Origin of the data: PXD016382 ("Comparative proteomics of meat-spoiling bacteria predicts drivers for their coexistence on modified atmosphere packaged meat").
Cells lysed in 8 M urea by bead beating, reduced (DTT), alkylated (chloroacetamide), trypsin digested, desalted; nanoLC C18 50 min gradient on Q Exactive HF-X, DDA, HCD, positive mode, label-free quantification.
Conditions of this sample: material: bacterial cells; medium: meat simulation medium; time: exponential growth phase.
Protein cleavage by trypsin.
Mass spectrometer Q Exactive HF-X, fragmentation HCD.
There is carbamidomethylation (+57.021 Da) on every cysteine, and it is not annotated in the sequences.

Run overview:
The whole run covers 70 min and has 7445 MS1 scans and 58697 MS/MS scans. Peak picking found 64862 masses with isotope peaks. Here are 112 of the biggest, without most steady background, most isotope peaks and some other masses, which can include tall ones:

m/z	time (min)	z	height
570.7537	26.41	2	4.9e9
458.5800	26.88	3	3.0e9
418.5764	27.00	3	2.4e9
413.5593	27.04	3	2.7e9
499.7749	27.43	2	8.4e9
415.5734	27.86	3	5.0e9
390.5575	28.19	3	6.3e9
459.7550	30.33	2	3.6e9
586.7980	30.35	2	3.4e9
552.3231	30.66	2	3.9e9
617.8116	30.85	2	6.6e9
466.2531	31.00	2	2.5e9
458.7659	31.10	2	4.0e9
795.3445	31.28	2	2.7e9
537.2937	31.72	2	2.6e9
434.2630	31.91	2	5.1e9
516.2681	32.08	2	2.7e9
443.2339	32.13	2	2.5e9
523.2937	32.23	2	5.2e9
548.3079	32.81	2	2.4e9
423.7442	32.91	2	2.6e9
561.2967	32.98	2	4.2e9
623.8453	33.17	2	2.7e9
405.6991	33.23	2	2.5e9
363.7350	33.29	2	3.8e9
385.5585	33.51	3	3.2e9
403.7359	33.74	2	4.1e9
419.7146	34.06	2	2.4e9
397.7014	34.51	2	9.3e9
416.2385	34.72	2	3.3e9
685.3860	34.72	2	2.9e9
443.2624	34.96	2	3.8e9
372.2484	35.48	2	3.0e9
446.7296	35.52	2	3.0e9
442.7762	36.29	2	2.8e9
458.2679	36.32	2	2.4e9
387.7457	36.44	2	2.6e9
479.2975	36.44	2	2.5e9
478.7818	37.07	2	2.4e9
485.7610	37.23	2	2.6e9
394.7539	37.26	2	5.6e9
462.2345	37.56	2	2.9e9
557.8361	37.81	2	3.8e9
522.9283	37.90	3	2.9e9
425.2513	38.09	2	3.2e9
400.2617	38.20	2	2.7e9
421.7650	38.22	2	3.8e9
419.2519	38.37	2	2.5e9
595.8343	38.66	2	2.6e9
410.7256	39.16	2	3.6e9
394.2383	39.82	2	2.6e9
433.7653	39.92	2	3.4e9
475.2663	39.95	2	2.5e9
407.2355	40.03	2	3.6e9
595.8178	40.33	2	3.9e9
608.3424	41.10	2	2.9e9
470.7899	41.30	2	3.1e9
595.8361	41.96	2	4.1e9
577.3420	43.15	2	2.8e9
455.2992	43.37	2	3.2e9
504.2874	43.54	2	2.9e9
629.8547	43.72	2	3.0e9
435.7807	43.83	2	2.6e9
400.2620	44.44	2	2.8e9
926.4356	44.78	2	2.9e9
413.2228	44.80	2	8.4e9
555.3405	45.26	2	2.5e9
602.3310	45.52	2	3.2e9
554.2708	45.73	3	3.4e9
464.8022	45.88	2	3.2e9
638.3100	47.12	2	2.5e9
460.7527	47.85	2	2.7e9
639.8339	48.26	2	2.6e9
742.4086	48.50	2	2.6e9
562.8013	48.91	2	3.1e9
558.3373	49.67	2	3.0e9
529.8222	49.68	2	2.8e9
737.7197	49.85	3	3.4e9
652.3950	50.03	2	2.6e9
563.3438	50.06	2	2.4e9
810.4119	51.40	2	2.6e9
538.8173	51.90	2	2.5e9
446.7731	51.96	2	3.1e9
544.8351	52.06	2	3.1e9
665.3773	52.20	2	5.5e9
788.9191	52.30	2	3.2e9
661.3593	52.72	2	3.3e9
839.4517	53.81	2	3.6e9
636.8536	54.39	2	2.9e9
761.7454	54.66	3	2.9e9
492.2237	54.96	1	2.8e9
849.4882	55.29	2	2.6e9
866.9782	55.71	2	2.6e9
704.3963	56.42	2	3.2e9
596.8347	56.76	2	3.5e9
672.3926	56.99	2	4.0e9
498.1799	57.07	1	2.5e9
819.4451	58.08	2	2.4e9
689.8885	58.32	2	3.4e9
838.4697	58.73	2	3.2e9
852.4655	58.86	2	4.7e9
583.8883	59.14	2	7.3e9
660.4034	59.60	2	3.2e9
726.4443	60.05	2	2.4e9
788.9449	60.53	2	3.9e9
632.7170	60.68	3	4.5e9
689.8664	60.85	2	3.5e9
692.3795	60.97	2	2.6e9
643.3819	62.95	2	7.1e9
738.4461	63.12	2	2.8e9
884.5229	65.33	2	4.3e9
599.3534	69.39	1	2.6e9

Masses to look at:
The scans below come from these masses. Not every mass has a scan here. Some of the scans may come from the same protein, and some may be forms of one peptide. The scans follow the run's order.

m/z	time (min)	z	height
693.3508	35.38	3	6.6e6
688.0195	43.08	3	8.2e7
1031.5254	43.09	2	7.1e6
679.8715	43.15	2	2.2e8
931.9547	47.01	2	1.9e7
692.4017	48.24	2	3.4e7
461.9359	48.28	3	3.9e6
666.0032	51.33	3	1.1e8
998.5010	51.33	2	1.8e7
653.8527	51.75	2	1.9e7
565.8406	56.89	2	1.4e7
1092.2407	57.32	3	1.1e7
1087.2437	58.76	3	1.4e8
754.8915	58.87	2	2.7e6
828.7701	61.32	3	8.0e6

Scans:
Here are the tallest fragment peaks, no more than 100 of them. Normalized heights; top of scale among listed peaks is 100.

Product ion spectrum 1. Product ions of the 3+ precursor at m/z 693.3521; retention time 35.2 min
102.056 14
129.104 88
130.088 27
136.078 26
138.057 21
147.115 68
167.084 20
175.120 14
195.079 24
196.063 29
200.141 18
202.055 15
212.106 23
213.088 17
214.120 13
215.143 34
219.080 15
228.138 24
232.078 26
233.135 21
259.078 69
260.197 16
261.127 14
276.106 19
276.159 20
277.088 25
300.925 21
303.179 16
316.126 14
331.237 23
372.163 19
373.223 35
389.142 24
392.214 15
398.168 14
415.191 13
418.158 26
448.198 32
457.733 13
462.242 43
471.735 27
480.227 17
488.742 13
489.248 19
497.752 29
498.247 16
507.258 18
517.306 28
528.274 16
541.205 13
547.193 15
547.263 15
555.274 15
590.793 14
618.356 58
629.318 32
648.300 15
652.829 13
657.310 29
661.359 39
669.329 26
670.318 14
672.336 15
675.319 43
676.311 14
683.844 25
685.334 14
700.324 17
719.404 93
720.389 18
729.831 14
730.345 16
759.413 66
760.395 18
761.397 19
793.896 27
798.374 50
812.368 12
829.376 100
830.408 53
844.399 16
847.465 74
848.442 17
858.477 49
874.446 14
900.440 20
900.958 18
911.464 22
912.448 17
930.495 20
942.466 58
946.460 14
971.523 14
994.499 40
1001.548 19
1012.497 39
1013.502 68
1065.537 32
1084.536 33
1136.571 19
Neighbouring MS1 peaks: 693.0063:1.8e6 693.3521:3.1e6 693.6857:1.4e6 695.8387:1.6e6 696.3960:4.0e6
Ion assignments: [(102.056, "immonium E"), (129.104, "y1-H2O"), (130.088, "y1-NH3"), (147.115, "y1"), (200.141, "b2"), (260.197, "y2"), (331.237, "y3"), (415.191, "b8²⁺"), (471.735, "b9²⁺"), (488.742, "y9-H2O²⁺"), (489.248, "y9-NH3²⁺"), (497.752, "y9²⁺"), (498.247, "b10-H2O²⁺"), (507.258, "b10²⁺"), (517.306, "y5"), (618.356, "y6"), (672.336, "a7"), (700.324, "b7"), (719.404, "y7"), (829.376, "b8"), (847.465, "y8"), (930.495, "y9-CH4SO"), (942.466, "b9"), (994.499, "y9"), (1013.502, "b10"), (1065.537, "y10"), (1084.536, "b11"), (1136.571, "y11")]
Peptide: AKENADAEIAAM[+15.9949]QTTGEAIK
Assignment confidence: high
Protein: Serine--tRNA ligase (serS, A0A1D2L135)

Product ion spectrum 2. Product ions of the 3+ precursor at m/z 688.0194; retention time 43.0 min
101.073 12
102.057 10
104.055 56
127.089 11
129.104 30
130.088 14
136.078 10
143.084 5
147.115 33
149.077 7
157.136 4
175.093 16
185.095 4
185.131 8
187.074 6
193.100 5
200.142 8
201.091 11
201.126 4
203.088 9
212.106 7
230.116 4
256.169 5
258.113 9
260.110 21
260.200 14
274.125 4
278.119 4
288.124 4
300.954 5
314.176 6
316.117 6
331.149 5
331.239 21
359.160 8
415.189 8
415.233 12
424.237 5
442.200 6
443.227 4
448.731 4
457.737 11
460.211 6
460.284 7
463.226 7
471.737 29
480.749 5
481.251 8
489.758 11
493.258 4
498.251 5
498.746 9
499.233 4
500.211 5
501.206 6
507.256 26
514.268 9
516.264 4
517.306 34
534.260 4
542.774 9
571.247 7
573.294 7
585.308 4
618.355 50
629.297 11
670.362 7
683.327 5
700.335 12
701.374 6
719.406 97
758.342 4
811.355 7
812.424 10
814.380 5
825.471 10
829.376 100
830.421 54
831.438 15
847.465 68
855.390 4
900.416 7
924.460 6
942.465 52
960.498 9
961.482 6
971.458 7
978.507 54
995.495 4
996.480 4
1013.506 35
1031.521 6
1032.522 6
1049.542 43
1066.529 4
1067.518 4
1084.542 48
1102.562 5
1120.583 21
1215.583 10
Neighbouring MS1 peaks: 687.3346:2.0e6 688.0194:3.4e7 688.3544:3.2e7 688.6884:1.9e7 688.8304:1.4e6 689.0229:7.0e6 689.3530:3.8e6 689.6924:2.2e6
Relative to scan 1, the neutral mass is about 16.00 Da lighter. Recurring here: that scan's b11, y1, y2, y3, y5, y6, y7 and y8. Shifted by that mass, divided by the ion's charge: scan 1's y9 to 978.507, y9²⁺ to 489.758, y10 to 1049.542, y11 to 1120.583.
Ion assignments: [(101.073, "immonium Q"), (102.057, "immonium E"), (104.055, "immonium M"), (129.104, "y1-H2O"), (130.088, "y1-NH3"), (143.084, "int. AA"), (147.115, "y1"), (157.136, "int. IA-CO"), (175.093, "int. AM-CO"), (185.131, "int. IA"), (187.074, "int. AD"), (200.142, "b2"), (201.091, "int. AE"), (203.088, "int. AM"), (212.106, "int. QT-H2O"), (230.116, "int. QT"), (256.169, "int. IAA"), (258.113, "int. ADA"), (260.110, "int. MQ"), (260.200, "y2"), (274.125, "int. AAM"), (288.124, "int. TGE"), (314.176, "int. AEI"), (316.117, "int. DAE"), (331.149, "int. AMQ"), (331.239, "y3"), (359.160, "int. TGEA"), (415.189, "b8²⁺"), (415.233, "y8-H2O²⁺"), (424.237, "y8²⁺"), (443.227, "b4"), (460.284, "y4"), (463.226, "b9-NH3²⁺"), (471.737, "b9²⁺"), (480.749, "y9-H2O²⁺"), (489.758, "y9²⁺"), (498.251, "b10-H2O²⁺"), (498.746, "b10-NH3²⁺"), (507.256, "b10²⁺"), (514.268, "b5"), (516.264, "y10-H2O²⁺"), (517.306, "y5"), (534.260, "b11-NH3²⁺"), (542.774, "b11²⁺"), (618.355, "y6"), (629.297, "b6"), (700.335, "b7"), (719.406, "y7"), (829.376, "b8"), (847.465, "y8"), (924.460, "b9-H2O"), (942.465, "b9"), (960.498, "y9-H2O"), (961.482, "y9-NH3"), (978.507, "y9"), (995.495, "b10-H2O"), (996.480, "b10-NH3"), (1013.506, "b10"), (1031.521, "p²⁺"), (1032.522, "y10-NH3"), (1049.542, "y10"), (1066.529, "b11-H2O"), (1067.518, "b11-NH3"), (1084.542, "b11"), (1102.562, "y11-H2O"), (1120.583, "y11"), (1215.583, "b12")]
Peptide: AKENADAEIAAMQTTGEAIK
Assignment confidence: high
Protein: Serine--tRNA ligase (serS, A0A1D2L135)

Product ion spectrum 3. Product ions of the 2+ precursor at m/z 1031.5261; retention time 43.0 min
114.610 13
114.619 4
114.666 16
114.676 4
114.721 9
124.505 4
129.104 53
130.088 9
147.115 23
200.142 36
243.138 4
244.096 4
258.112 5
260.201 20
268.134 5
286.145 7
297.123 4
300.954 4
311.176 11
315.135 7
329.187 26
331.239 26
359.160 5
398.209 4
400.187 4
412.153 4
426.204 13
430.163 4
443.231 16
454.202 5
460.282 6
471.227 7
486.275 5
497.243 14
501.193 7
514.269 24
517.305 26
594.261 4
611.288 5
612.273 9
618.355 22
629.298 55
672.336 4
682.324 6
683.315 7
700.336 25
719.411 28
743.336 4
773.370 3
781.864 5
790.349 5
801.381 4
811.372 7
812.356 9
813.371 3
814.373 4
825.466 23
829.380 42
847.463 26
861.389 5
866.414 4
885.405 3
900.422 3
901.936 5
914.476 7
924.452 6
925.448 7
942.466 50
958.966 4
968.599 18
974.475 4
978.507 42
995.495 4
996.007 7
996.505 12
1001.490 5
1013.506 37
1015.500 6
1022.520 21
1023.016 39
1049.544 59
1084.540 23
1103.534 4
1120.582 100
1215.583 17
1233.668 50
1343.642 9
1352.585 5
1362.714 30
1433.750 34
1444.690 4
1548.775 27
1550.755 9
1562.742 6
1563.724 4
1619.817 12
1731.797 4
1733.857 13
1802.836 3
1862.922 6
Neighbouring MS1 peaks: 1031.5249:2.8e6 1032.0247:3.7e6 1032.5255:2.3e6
The same neutral mass as scan 2, at another charge and at about the same time. The peaks in common include scan 2's y4, y5, y6, y7, y8, y9, y10 and y11.
Ion assignments: [(129.104, "y1-H2O"), (130.088, "y1-NH3"), (147.115, "y1"), (200.142, "b2"), (243.138, "int. EI"), (244.096, "int. EN"), (258.112, "int. ADA"), (260.201, "y2"), (297.123, "int. ENA-H2O"), (311.176, "b3-H2O"), (315.135, "int. ENA"), (329.187, "b3"), (331.239, "y3"), (359.160, "int. TGEA"), (426.204, "b4-NH3"), (430.163, "int. ENAD"), (443.231, "b4"), (460.282, "y4"), (486.275, "a5"), (497.243, "b5-NH3"), (514.269, "b5"), (517.305, "y5"), (611.288, "b6-H2O"), (612.273, "b6-NH3"), (618.355, "y6"), (629.298, "b6"), (672.336, "a7"), (682.324, "b7-H2O"), (683.315, "b7-NH3"), (700.336, "b7"), (719.411, "y7"), (773.370, "b15²⁺"), (801.381, "a8"), (811.372, "b8-H2O"), (812.356, "b8-NH3"), (829.380, "b8"), (847.463, "y8"), (866.414, "b17²⁺"), (901.936, "b18²⁺"), (914.476, "a9"), (924.452, "b9-H2O"), (925.448, "b9-H2O+i"), (942.466, "b9"), (978.507, "y9"), (995.495, "b10-H2O"), (996.007, "y19²⁺"), (996.505, "y19²⁺+i"), (1013.506, "b10"), (1022.520, "p-H2O²⁺"), (1023.016, "p-NH3²⁺"), (1049.544, "y10"), (1084.540, "b11"), (1120.582, "y11"), (1215.583, "b12"), (1233.668, "y12"), (1343.642, "b13"), (1362.714, "y13"), (1433.750, "y14"), (1444.690, "b14"), (1548.775, "y15"), (1619.817, "y16"), (1731.797, "b17"), (1733.857, "y17"), (1802.836, "b18"), (1862.922, "y18")]
Peptide: AKENADAEIAAMQTTGEAIK
Assignment confidence: high
Protein: Serine--tRNA ligase (serS, A0A1D2L135)

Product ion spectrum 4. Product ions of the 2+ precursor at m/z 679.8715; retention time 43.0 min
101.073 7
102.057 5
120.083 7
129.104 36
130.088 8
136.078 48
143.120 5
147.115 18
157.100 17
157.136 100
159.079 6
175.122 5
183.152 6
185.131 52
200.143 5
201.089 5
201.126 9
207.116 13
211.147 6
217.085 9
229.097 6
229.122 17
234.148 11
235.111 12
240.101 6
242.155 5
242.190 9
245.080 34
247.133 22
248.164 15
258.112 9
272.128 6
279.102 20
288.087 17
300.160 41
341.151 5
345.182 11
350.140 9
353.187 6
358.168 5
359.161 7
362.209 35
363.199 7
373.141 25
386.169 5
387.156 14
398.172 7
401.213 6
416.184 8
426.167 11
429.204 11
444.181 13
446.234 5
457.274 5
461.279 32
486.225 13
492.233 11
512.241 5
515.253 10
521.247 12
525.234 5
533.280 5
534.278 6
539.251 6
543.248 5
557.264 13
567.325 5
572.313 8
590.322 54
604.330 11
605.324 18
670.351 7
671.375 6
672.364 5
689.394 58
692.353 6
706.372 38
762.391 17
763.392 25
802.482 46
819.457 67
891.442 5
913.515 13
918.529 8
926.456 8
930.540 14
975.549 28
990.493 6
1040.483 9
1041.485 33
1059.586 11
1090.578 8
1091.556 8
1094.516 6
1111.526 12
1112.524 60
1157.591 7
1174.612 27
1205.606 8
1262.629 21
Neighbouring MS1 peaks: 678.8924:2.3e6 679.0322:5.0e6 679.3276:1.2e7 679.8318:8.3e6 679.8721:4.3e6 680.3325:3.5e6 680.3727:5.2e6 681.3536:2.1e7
Ion assignments: [(101.073, "immonium Q"), (102.057, "immonium E"), (129.104, "y1-H2O"), (130.088, "y1-NH3"), (147.115, "y1"), (157.136, "a2"), (185.131, "b2"), (248.164, "y2"), (300.160, "b3"), (345.182, "y3-NH3"), (358.168, "int. LDE"), (362.209, "y3"), (373.141, "int. DEQ"), (429.204, "b4"), (461.279, "y4"), (486.225, "int. LDEQ"), (539.251, "b5-H2O"), (557.264, "b5"), (572.313, "y5-H2O"), (590.322, "y5"), (670.351, "b6"), (672.364, "y6-NH3"), (689.394, "y6"), (802.482, "y7"), (913.515, "y8-NH3"), (930.540, "y8"), (1059.586, "y9"), (1157.591, "y10-NH3"), (1174.612, "y10")]
Peptide: ALDEQLVEVNTK
Assignment confidence: high
Protein: Serine--tRNA ligase (serS, A0A1D2L135)

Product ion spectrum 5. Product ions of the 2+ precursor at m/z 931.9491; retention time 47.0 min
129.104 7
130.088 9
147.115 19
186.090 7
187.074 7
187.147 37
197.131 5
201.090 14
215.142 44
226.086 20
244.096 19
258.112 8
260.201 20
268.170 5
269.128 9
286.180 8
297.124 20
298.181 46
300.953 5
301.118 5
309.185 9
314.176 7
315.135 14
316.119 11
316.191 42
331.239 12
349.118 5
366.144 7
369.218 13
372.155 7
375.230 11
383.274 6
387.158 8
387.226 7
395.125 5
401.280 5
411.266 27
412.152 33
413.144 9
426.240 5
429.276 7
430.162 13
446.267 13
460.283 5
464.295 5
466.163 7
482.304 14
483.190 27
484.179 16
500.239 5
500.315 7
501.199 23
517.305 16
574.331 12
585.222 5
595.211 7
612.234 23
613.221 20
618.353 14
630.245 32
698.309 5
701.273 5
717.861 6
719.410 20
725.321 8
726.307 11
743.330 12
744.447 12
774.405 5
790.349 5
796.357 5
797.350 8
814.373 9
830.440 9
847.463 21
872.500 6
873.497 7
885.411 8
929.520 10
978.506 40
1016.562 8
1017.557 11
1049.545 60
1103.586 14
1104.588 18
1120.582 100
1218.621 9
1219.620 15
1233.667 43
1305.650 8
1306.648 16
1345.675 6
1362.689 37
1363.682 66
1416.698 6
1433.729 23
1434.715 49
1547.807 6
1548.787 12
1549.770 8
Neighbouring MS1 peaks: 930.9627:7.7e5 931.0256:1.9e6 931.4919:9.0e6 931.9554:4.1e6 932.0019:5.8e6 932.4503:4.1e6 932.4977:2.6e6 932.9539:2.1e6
Against scan 2, this peptide measures about 199.15 Da lighter. Recurring here: that scan's y4, y5, y6, y7, y8, y9, y10 and y11. Shifted by that mass: that scan's b10 to 814.373 (b8 here).
Ion assignments: [(129.104, "y1-H2O"), (130.088, "y1-NH3"), (147.115, "y1"), (186.090, "int. NA"), (187.074, "int. AD"), (201.090, "int. AE"), (226.086, "b2-H2O"), (244.096, "b2"), (258.112, "int. ADA"), (260.201, "y2"), (297.124, "b3-H2O"), (301.118, "int. NAD"), (314.176, "int. AEI"), (315.135, "b3"), (316.119, "int. DAE"), (331.239, "y3"), (372.155, "int. NADA"), (387.158, "int. ADAE"), (412.152, "b4-H2O"), (430.162, "b4"), (460.283, "y4"), (483.190, "b5-H2O"), (484.179, "b5-NH3"), (501.199, "b5"), (517.305, "y5"), (612.234, "b6-H2O"), (613.221, "b6-NH3"), (618.353, "y6"), (630.245, "b6"), (719.410, "y7"), (725.321, "b7-H2O"), (726.307, "b7-NH3"), (743.330, "b7"), (796.357, "b8-H2O"), (797.350, "b8-NH3"), (814.373, "b8"), (830.440, "y8-NH3"), (847.463, "y8"), (885.411, "b9"), (978.506, "y9"), (1049.545, "y10"), (1120.582, "y11"), (1233.667, "y12"), (1345.675, "y13-NH3"), (1548.787, "y15")]
Peptide: ENADAEIAAMQTTGEAIK
Assignment confidence: fairly high
Protein: Serine--tRNA ligase (serS, A0A1D2L135)
Probable second peptide in the scan: TLTIAGSDSSGGAGIQADLK, charge 2, m/z 931.48; its peaks: b2 215.142, b3 316.191, y3 375.230, b4 429.276, y4 446.267, b5 500.315, y5 574.331, y9 872.500, y10 929.520, y12 1103.586, y14 1305.650

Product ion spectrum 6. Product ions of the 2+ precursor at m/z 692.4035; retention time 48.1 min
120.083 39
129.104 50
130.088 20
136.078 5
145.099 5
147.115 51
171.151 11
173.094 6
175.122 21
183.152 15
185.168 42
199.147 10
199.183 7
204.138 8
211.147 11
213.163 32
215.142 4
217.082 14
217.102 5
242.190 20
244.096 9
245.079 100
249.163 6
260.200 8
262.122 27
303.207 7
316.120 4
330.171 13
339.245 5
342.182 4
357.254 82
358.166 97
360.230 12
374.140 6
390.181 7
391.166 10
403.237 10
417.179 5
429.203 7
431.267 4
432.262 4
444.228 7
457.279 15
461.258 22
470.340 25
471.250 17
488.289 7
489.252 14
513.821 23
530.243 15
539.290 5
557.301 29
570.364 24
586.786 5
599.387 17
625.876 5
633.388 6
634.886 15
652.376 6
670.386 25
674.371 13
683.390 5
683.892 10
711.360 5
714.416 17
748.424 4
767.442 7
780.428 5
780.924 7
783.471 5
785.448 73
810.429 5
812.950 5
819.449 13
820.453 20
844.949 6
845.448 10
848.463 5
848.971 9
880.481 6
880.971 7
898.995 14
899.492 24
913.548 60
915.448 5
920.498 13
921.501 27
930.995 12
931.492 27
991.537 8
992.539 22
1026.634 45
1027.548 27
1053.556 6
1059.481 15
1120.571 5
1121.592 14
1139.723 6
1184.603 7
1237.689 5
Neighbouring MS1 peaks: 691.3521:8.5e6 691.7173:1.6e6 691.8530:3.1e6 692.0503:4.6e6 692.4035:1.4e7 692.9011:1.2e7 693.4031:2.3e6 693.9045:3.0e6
Ion assignments: [(129.104, "y1-H2O"), (130.088, "y1-NH3"), (147.115, "y1"), (183.152, "int. LP-CO"), (211.147, "int. LP"), (217.082, "a2"), (242.190, "y2-H2O"), (245.079, "b2"), (260.200, "y2"), (316.120, "int. ADE"), (330.171, "a3"), (339.245, "y3-H2O"), (357.254, "y3"), (358.166, "b3"), (429.203, "int. ADEL"), (457.279, "y8²⁺"), (470.340, "y4"), (471.250, "b4"), (513.821, "y9²⁺"), (570.364, "y10²⁺"), (599.387, "y5"), (625.876, "y11-H2O²⁺"), (634.886, "y11²⁺"), (652.376, "b6-H2O"), (670.386, "b6"), (683.390, "p-H2O²⁺"), (683.892, "p-NH3²⁺"), (714.416, "y6"), (767.442, "y7-H2O"), (785.448, "y7"), (913.548, "y8"), (1026.634, "y9"), (1027.548, "b9"), (1139.723, "y10"), (1237.689, "b11")]
Peptide: DEILKADELPIK
Assignment confidence: high
Protein: Serine--tRNA ligase (serS, A0A1D2L135)
Probable second peptide in the scan: FNEATGETLLMR, charge 2, m/z 691.35; its peaks: y1 175.122, b2 262.122, b3 391.166, y5 633.388, y7 819.449, y8 920.498, y9 991.537

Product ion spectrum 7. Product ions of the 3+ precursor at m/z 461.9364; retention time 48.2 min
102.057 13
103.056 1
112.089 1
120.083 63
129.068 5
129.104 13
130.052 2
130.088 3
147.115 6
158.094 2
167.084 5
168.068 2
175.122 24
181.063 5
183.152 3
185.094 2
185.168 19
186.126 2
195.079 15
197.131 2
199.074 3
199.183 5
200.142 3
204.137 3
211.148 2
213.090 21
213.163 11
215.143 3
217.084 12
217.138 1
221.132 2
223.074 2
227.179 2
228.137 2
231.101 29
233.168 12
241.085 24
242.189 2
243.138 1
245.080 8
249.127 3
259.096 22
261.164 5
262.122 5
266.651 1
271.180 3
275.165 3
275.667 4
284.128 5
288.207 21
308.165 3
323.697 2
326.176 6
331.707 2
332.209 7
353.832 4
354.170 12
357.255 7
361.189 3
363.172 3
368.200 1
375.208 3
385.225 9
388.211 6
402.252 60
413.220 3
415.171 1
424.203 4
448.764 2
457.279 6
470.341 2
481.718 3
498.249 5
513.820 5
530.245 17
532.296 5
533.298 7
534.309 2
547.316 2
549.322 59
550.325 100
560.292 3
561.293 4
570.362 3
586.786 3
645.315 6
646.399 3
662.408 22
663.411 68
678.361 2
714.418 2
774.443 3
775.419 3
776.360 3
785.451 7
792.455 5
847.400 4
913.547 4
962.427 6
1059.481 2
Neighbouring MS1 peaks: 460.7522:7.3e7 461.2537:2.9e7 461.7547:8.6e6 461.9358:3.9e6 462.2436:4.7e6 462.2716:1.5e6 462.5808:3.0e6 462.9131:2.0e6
Same neutral mass as scan 6, in a different charge state and at about the same time. The peaks in common include that scan's y3, y4, y6, y7, y8, y8²⁺, y9²⁺ and y10²⁺.
Ion assignments: [(102.057, "immonium E"), (129.104, "y1-H2O"), (130.088, "y1-NH3"), (147.115, "y1"), (217.084, "a2"), (242.189, "y2-H2O"), (245.080, "b2"), (357.255, "y3"), (448.764, "y8-NH3²⁺"), (457.279, "y8²⁺"), (470.341, "y4"), (513.820, "y9²⁺"), (570.362, "y10²⁺"), (714.418, "y6"), (785.451, "y7"), (913.547, "y8")]
Peptide: DEILKADELPIK
Assignment confidence: fairly high
Protein: Serine--tRNA ligase (serS, A0A1D2L135)
Probable second peptide in the scan: VILPDAMFHGER, charge 3, m/z 462.25; its peaks: y1 175.122, b2 213.163, y3 361.189, y4 498.249, y5 645.315, y6 776.360, y7 847.400, y8 962.427, y9 1059.481

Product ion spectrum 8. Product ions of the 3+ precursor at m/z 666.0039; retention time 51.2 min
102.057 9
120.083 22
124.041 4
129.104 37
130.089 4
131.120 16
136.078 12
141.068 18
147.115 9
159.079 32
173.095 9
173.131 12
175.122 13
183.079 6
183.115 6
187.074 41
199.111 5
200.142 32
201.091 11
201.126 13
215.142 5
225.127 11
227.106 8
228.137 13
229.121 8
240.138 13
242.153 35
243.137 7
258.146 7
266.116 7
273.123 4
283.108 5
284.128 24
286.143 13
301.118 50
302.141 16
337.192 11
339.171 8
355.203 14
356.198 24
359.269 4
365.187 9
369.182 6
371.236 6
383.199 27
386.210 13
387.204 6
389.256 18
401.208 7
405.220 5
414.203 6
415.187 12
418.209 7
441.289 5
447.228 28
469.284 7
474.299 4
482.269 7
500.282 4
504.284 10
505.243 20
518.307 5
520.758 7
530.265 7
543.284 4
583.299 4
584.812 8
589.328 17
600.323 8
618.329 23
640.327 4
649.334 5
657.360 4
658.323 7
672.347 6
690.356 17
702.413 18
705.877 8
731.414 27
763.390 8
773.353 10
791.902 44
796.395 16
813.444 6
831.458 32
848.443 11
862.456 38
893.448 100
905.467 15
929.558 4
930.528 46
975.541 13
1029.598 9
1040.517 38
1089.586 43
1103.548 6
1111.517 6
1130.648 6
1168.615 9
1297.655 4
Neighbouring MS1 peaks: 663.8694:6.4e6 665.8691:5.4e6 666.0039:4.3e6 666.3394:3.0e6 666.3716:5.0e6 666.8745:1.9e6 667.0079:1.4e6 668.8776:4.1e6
Ion assignments: [(102.057, "immonium E"), (120.083, "immonium F"), (136.078, "immonium Y"), (159.079, "a2"), (175.122, "y1"), (187.074, "b2"), (273.123, "a3"), (283.108, "b3-H2O"), (286.143, "int. LGD"), (301.118, "b3"), (371.236, "int. LEK"), (386.210, "a4"), (389.256, "y3"), (405.220, "int. EKF"), (414.203, "b4"), (415.187, "int. GDLE"), (447.228, "y7²⁺"), (504.284, "y4"), (518.307, "int. LEKF"), (520.758, "y8²⁺"), (584.812, "y9²⁺"), (640.327, "y10-H2O²⁺"), (649.334, "y10²⁺"), (705.877, "y11²⁺"), (763.390, "y12²⁺"), (791.902, "y13²⁺"), (796.395, "y6"), (848.443, "y14²⁺"), (893.448, "y7"), (905.467, "y15²⁺"), (1040.517, "y8"), (1103.548, "b10"), (1168.615, "y9"), (1297.655, "y10")]
Peptide: GENLGDLEKFPEYDTLR
Assignment confidence: high
Protein: Serine--tRNA ligase (serS, A0A1D2L135)

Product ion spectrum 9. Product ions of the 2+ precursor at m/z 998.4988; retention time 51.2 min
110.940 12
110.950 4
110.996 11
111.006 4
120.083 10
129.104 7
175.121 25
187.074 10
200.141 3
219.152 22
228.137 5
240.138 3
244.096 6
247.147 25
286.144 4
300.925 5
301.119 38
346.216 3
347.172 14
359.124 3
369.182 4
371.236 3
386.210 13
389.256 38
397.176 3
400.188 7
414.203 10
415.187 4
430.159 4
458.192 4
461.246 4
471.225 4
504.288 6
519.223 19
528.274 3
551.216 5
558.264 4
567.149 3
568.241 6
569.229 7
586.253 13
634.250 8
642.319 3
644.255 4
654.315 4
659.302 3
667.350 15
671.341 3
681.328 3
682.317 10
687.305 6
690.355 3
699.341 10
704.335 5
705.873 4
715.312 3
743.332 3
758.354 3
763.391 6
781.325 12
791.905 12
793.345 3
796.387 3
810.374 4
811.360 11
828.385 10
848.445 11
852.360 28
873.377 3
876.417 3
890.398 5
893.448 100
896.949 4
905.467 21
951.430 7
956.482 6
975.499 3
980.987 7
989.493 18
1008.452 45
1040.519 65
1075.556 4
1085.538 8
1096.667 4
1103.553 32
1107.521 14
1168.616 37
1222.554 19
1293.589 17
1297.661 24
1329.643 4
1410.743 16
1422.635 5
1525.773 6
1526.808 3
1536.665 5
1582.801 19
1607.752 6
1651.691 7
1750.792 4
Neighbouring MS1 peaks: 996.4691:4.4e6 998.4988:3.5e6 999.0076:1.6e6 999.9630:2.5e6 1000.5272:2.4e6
Same neutral mass as scan 8, in a different charge state and at about the same time. The peaks in common include scan 8's y8, y9, y10, y11²⁺, y12²⁺, y13²⁺, y14²⁺ and y15²⁺.
Ion assignments: [(120.083, "immonium F"), (175.121, "y1"), (187.074, "b2"), (200.141, "int. NL-CO"), (228.137, "int. NL"), (244.096, "int. EN"), (286.144, "int. LGD"), (301.119, "b3"), (371.236, "int. LEK"), (386.210, "a4"), (389.256, "y3"), (397.176, "b4-NH3"), (400.188, "int. NLGD"), (414.203, "b4"), (415.187, "int. GDLE"), (471.225, "b5"), (504.288, "y4"), (568.241, "b6-H2O"), (569.229, "b6-NH3"), (586.253, "b6"), (667.350, "y5"), (671.341, "a7"), (681.328, "b7-H2O"), (682.317, "b7-NH3"), (699.341, "b7"), (705.873, "y11²⁺"), (763.391, "y12²⁺"), (791.905, "y13²⁺"), (810.374, "b8-H2O"), (811.360, "b8-NH3"), (828.385, "b8"), (848.445, "y14²⁺"), (876.417, "y7-NH3"), (893.448, "y7"), (896.949, "y15-NH3²⁺"), (905.467, "y15²⁺"), (956.482, "b9"), (989.493, "p-H2O²⁺"), (1040.519, "y8"), (1075.556, "a10"), (1085.538, "b10-H2O"), (1103.553, "b10"), (1168.616, "y9"), (1297.661, "y10"), (1329.643, "b12"), (1410.743, "y11"), (1525.773, "y12"), (1582.801, "y13"), (1607.752, "b14")]
Peptide: GENLGDLEKFPEYDTLR
Assignment confidence: high
Protein: Serine--tRNA ligase (serS, A0A1D2L135)
Probable second peptide in the scan: FVVDNEADVGVAFDGDGDR, charge 2, m/z 998.97; its peaks: b2 247.147, b3 346.216, y3 347.172, b4 461.246, y5 519.223, y6 634.250, b6 704.335, y7 781.325, y8 852.360, b8 890.398, y9 951.430, y10 1008.452, y11 1107.521, y12 1222.554, y13 1293.589, y14 1422.635

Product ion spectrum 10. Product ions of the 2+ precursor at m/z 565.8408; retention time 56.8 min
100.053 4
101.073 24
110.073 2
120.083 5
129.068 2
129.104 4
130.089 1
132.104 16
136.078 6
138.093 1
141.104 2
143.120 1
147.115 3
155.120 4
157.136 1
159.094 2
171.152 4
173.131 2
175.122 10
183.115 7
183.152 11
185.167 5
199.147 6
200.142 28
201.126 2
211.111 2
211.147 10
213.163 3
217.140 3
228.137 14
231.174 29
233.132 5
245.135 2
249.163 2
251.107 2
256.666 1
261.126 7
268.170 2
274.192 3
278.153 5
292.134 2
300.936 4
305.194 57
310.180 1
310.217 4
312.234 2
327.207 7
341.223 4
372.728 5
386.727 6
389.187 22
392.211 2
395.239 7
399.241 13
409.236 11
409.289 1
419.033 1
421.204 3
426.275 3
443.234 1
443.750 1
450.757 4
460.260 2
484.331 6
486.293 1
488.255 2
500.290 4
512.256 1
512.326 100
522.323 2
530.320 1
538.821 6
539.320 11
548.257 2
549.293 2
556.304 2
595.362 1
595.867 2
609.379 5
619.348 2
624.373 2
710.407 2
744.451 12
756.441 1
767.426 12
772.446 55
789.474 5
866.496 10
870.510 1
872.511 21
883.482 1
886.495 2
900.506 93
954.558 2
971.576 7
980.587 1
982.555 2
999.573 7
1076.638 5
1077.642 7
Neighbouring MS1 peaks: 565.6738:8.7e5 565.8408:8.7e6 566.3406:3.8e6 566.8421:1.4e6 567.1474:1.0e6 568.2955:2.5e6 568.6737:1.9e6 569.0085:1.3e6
Ion assignments: [(101.073, "immonium Q"), (132.104, "y1"), (136.078, "immonium Y"), (183.152, "int. LP-CO"), (200.142, "int. QV-CO"), (211.147, "int. LP"), (213.163, "y2-H2O"), (228.137, "int. QV"), (231.174, "y2"), (233.132, "int. PY-CO"), (256.666, "b4²⁺"), (261.126, "int. PY"), (292.134, "int. YQ"), (305.194, "b5²⁺"), (341.223, "y3-H2O"), (386.727, "b6²⁺"), (389.187, "int. PYQ"), (399.241, "b3"), (450.757, "b7²⁺"), (484.331, "a4"), (488.255, "int. PYQV"), (500.290, "b8²⁺"), (512.326, "b4"), (609.379, "b5"), (619.348, "y5"), (744.451, "a6"), (772.446, "b6"), (872.511, "a7"), (883.482, "b7-NH3"), (900.506, "b7"), (971.576, "a8"), (982.555, "b8-NH3"), (999.573, "b8")]
Peptide: RLELPYQVL
Assignment confidence: high
Protein: Serine--tRNA ligase (serS, A0A1D2L135)

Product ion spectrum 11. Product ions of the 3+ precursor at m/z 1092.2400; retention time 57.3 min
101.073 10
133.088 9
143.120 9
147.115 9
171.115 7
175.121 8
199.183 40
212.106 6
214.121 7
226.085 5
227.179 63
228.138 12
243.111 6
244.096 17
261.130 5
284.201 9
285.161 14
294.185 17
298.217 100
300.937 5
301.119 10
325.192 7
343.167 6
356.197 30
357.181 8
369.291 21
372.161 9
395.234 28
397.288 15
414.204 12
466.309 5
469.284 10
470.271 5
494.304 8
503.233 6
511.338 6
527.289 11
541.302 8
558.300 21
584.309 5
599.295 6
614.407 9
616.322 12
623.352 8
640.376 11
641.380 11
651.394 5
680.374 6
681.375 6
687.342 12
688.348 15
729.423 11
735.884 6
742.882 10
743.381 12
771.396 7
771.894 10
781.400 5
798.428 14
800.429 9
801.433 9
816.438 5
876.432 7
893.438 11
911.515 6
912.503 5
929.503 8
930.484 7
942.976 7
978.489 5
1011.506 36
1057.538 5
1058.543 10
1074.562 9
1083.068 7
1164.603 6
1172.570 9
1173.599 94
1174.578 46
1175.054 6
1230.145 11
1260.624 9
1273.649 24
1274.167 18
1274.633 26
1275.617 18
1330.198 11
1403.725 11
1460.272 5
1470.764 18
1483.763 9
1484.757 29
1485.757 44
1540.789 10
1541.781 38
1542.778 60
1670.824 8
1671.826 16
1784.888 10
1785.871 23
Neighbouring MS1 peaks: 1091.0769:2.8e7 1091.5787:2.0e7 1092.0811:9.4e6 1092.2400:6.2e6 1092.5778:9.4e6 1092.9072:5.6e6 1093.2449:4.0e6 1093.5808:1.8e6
Ion assignments: [(101.073, "immonium Q"), (175.121, "y1"), (228.138, "b2"), (325.192, "int. IPN"), (343.167, "int. DNI"), (356.197, "b3"), (469.284, "b4"), (503.233, "int. NQLM[+15.9949]"), (599.295, "b5-NH3"), (614.407, "y5"), (616.322, "b5"), (688.348, "int. PNIPHE"), (735.884, "y13²⁺"), (798.428, "b7-H2O"), (800.429, "b14-NH3²⁺"), (816.438, "b7"), (911.515, "b8-H2O"), (912.503, "b8-NH3"), (1011.506, "y18²⁺"), (1057.538, "y9-NH3"), (1074.562, "y9"), (1164.603, "y21-H2O²⁺"), (1173.599, "y21²⁺"), (1230.145, "y22²⁺"), (1260.624, "y11"), (1273.649, "b23²⁺"), (1330.198, "y24²⁺"), (1403.725, "y25²⁺"), (1460.272, "y26²⁺"), (1470.764, "y13"), (1485.757, "b27-NH3²⁺"), (1541.781, "b28-H2O²⁺")]
Peptide: LNQLM[+15.9949]LSIPNIPHESTPIGETEDDNIVIR
Assignment confidence: high
Protein: Serine--tRNA ligase (serS, A0A1D2L135)

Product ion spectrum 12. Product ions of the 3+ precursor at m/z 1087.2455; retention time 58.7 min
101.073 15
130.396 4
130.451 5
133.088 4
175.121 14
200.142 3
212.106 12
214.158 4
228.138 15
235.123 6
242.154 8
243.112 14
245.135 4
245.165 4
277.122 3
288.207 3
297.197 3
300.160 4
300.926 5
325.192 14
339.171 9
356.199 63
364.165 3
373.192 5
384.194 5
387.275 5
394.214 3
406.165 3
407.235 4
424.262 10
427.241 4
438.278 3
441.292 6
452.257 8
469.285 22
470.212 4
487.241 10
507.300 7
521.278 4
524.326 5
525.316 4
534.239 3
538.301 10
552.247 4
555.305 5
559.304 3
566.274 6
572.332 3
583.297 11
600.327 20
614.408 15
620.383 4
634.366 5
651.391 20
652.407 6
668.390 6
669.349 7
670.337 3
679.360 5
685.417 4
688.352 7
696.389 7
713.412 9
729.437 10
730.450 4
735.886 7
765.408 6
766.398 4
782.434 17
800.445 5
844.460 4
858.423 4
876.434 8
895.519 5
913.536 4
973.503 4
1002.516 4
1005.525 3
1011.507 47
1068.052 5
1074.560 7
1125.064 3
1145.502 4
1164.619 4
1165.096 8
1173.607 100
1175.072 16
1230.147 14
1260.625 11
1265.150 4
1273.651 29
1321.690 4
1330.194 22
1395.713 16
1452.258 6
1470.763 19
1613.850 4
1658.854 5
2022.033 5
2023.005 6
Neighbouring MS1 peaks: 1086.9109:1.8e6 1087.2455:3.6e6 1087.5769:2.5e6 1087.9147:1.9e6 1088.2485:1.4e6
Ion assignments: [(101.073, "immonium Q"), (175.121, "y1"), (200.142, "a2"), (212.106, "int. PN"), (214.158, "int. QL-CO"), (228.138, "b2"), (235.123, "int. PH"), (242.154, "int. QL"), (243.112, "int. NQ"), (245.135, "int. LM"), (288.207, "y2"), (300.160, "int. IGE"), (325.192, "int. IPN"), (339.171, "b3-NH3"), (356.199, "b3"), (364.165, "int. PHE"), (387.275, "y3"), (438.278, "int. IPNI"), (441.292, "a4"), (452.257, "b4-NH3"), (469.285, "b4"), (487.241, "int. NQLM"), (552.247, "int. PHEST"), (559.304, "int. PNIPH"), (572.332, "a5"), (583.297, "b5-NH3"), (600.327, "b5"), (614.408, "y5"), (685.417, "a6"), (688.352, "int. PNIPHE"), (696.389, "b6-NH3"), (713.412, "b6"), (729.437, "y6"), (735.886, "y13²⁺"), (782.434, "b7-H2O"), (800.445, "b7"), (844.460, "y7"), (895.519, "b8-H2O"), (913.536, "b8"), (973.503, "y8"), (1002.516, "y18-H2O²⁺"), (1011.507, "y18²⁺"), (1068.052, "y19²⁺"), (1074.560, "y9"), (1125.064, "y20²⁺"), (1165.096, "y21-NH3²⁺"), (1173.607, "y21²⁺"), (1230.147, "y22²⁺"), (1260.625, "y11"), (1265.150, "y23-NH3²⁺"), (1273.651, "y23²⁺"), (1321.690, "y24-NH3²⁺"), (1330.194, "y24²⁺"), (1395.713, "y25²⁺"), (1452.258, "y26²⁺"), (1470.763, "y13"), (1658.854, "y15"), (2022.033, "y18")]
Peptide: LNQLMLSIPNIPHESTPIGETEDDNIVIR via the M+1 peak
Assignment confidence: high
Protein: Serine--tRNA ligase (serS, A0A1D2L135)

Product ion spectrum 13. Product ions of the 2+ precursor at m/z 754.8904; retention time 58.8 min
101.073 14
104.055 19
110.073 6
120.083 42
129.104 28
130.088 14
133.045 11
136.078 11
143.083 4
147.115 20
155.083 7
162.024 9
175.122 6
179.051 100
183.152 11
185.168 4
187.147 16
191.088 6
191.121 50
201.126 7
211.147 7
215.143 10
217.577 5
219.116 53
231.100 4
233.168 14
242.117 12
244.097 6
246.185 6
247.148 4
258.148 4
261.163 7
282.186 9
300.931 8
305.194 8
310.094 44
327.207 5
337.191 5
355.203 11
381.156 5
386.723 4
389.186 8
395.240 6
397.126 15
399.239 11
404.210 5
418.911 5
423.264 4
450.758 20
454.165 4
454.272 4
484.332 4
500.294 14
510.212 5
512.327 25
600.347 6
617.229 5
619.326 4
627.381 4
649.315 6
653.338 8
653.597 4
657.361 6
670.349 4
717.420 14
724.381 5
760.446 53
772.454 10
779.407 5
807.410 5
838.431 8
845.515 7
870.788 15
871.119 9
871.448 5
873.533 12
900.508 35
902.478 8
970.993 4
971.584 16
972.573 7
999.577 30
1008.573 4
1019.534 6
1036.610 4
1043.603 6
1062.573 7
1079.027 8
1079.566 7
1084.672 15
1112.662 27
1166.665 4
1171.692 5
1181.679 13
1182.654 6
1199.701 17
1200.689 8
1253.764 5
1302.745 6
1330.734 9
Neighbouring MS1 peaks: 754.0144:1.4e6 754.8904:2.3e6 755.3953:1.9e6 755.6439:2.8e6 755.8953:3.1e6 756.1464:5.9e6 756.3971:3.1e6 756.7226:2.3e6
Compared with scan 10, this peptide measures about 378.10 Da heavier. Recurring here: that scan's b3, b4, b6, b6²⁺, b7, b7²⁺, b8 and b8²⁺. Shifted by that mass: that scan's y1 to 510.212 (y4 here).
Ion assignments: [(101.073, "immonium Q"), (104.055, "immonium M"), (133.045, "immonium C(cam)"), (136.078, "immonium Y"), (179.051, "y1"), (310.094, "y2"), (386.723, "b6²⁺"), (389.186, "int. PYQ"), (397.126, "y3"), (399.239, "b3"), (450.758, "b7²⁺"), (484.332, "a4"), (500.294, "b8²⁺"), (510.212, "y4"), (512.327, "b4"), (600.347, "b10²⁺"), (657.361, "b11-NH3²⁺"), (772.454, "b6"), (900.508, "b7"), (971.584, "a8"), (999.577, "b8"), (1084.672, "a9"), (1112.662, "b9"), (1181.679, "b10-H2O"), (1199.701, "b10"), (1302.745, "a11"), (1330.734, "b11")]
Peptide: RLELPYQVLSMC
Assignment confidence: high
Protein: Serine--tRNA ligase (serS, A0A1D2L135)

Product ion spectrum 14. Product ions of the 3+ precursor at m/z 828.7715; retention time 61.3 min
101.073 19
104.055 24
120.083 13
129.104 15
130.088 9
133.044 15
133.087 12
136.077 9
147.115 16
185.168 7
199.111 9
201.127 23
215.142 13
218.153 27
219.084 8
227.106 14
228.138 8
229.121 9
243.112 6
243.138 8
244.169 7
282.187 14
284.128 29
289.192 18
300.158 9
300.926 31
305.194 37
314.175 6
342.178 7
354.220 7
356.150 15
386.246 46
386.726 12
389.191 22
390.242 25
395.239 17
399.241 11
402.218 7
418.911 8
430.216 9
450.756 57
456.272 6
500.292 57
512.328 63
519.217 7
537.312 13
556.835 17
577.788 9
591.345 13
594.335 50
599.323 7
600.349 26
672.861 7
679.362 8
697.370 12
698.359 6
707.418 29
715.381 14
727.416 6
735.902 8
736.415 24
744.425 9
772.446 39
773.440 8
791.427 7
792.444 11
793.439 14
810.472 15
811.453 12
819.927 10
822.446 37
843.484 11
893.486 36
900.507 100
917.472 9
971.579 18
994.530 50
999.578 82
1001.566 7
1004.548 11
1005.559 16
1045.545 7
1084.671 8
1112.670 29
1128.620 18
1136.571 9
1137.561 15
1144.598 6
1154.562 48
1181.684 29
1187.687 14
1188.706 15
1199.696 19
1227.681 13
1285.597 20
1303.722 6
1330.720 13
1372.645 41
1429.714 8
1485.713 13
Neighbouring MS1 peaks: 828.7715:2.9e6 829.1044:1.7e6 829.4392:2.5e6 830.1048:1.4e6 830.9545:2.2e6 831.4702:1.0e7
Relative to scan 13, this peptide measures about 975.53 Da heavier. The peaks in common include scan 13's b6²⁺, b7, b7²⁺, b8, b8²⁺, b9, b10 and b10²⁺. Shifted by that mass: scan 13's y1 to 1154.562 (y11 here), y2 to 1285.597 (y12 here), y3 to 1372.645 (y13 here), y4 to 1485.713 (y14 here).
Ion assignments: [(101.073, "immonium Q"), (104.055, "immonium M"), (120.083, "immonium F"), (129.104, "y1-H2O"), (130.088, "y1-NH3"), (133.044, "immonium C(cam)"), (136.077, "immonium Y"), (147.115, "y1"), (201.127, "y2-NH3"), (215.142, "int. LE-CO"), (218.153, "y2"), (219.084, "int. SM"), (228.138, "int. QV"), (229.121, "int. DL"), (243.138, "int. LE"), (289.192, "y3"), (300.158, "int. ADL"), (305.194, "b5²⁺"), (386.726, "b6²⁺"), (389.191, "int. PYQ"), (390.242, "y4"), (399.241, "b3"), (450.756, "b7²⁺"), (500.292, "b8²⁺"), (512.328, "b4"), (537.312, "y5"), (556.835, "b9²⁺"), (577.788, "y11²⁺"), (591.345, "b10-H2O²⁺"), (594.335, "y6"), (600.349, "b10²⁺"), (707.418, "y7"), (772.446, "b6"), (822.446, "y8"), (893.486, "y9"), (900.507, "b7"), (971.579, "a8"), (994.530, "y10"), (999.578, "b8"), (1084.671, "a9"), (1112.670, "b9"), (1154.562, "y11"), (1181.684, "b10-H2O"), (1199.696, "b10"), (1285.597, "y12"), (1372.645, "y13"), (1485.713, "y14")]
Peptide: RLELPYQVLSMCTADLGFTAAK
Assignment confidence: high
Protein: Serine--tRNA ligase (serS, A0A1D2L135)

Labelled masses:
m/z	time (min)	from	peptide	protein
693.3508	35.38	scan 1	AKENADAEIAAM[+15.9949]QTTGEAIK	serS
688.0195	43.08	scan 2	AKENADAEIAAMQTTGEAIK	serS
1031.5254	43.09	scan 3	AKENADAEIAAMQTTGEAIK	serS
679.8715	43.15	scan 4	ALDEQLVEVNTK	serS
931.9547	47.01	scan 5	ENADAEIAAMQTTGEAIK	serS
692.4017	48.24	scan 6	DEILKADELPIK	serS
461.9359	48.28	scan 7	DEILKADELPIK	serS
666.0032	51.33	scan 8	GENLGDLEKFPEYDTLR	serS
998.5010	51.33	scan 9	GENLGDLEKFPEYDTLR	serS
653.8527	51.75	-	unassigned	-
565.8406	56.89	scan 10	RLELPYQVL	serS
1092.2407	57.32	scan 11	LNQLM[+15.9949]LSIPNIPHESTPIGETEDDNIVIR	serS
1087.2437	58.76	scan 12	LNQLMLSIPNIPHESTPIGETEDDNIVIR via the M+1 peak	serS
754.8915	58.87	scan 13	RLELPYQVLSMC	serS
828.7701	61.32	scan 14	RLELPYQVLSMCTADLGFTAAK	serS

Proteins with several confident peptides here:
- Scans 1, 2, 3, 4, 5, 6, 7, 8, 9, 10, 11, 12, 13 and 14: 9 peptides of Serine--tRNA ligase (serS, A0A1D2L135). These scans cover residues 22-38, 65-125, 242-253 and 312-333 of its 424 residues.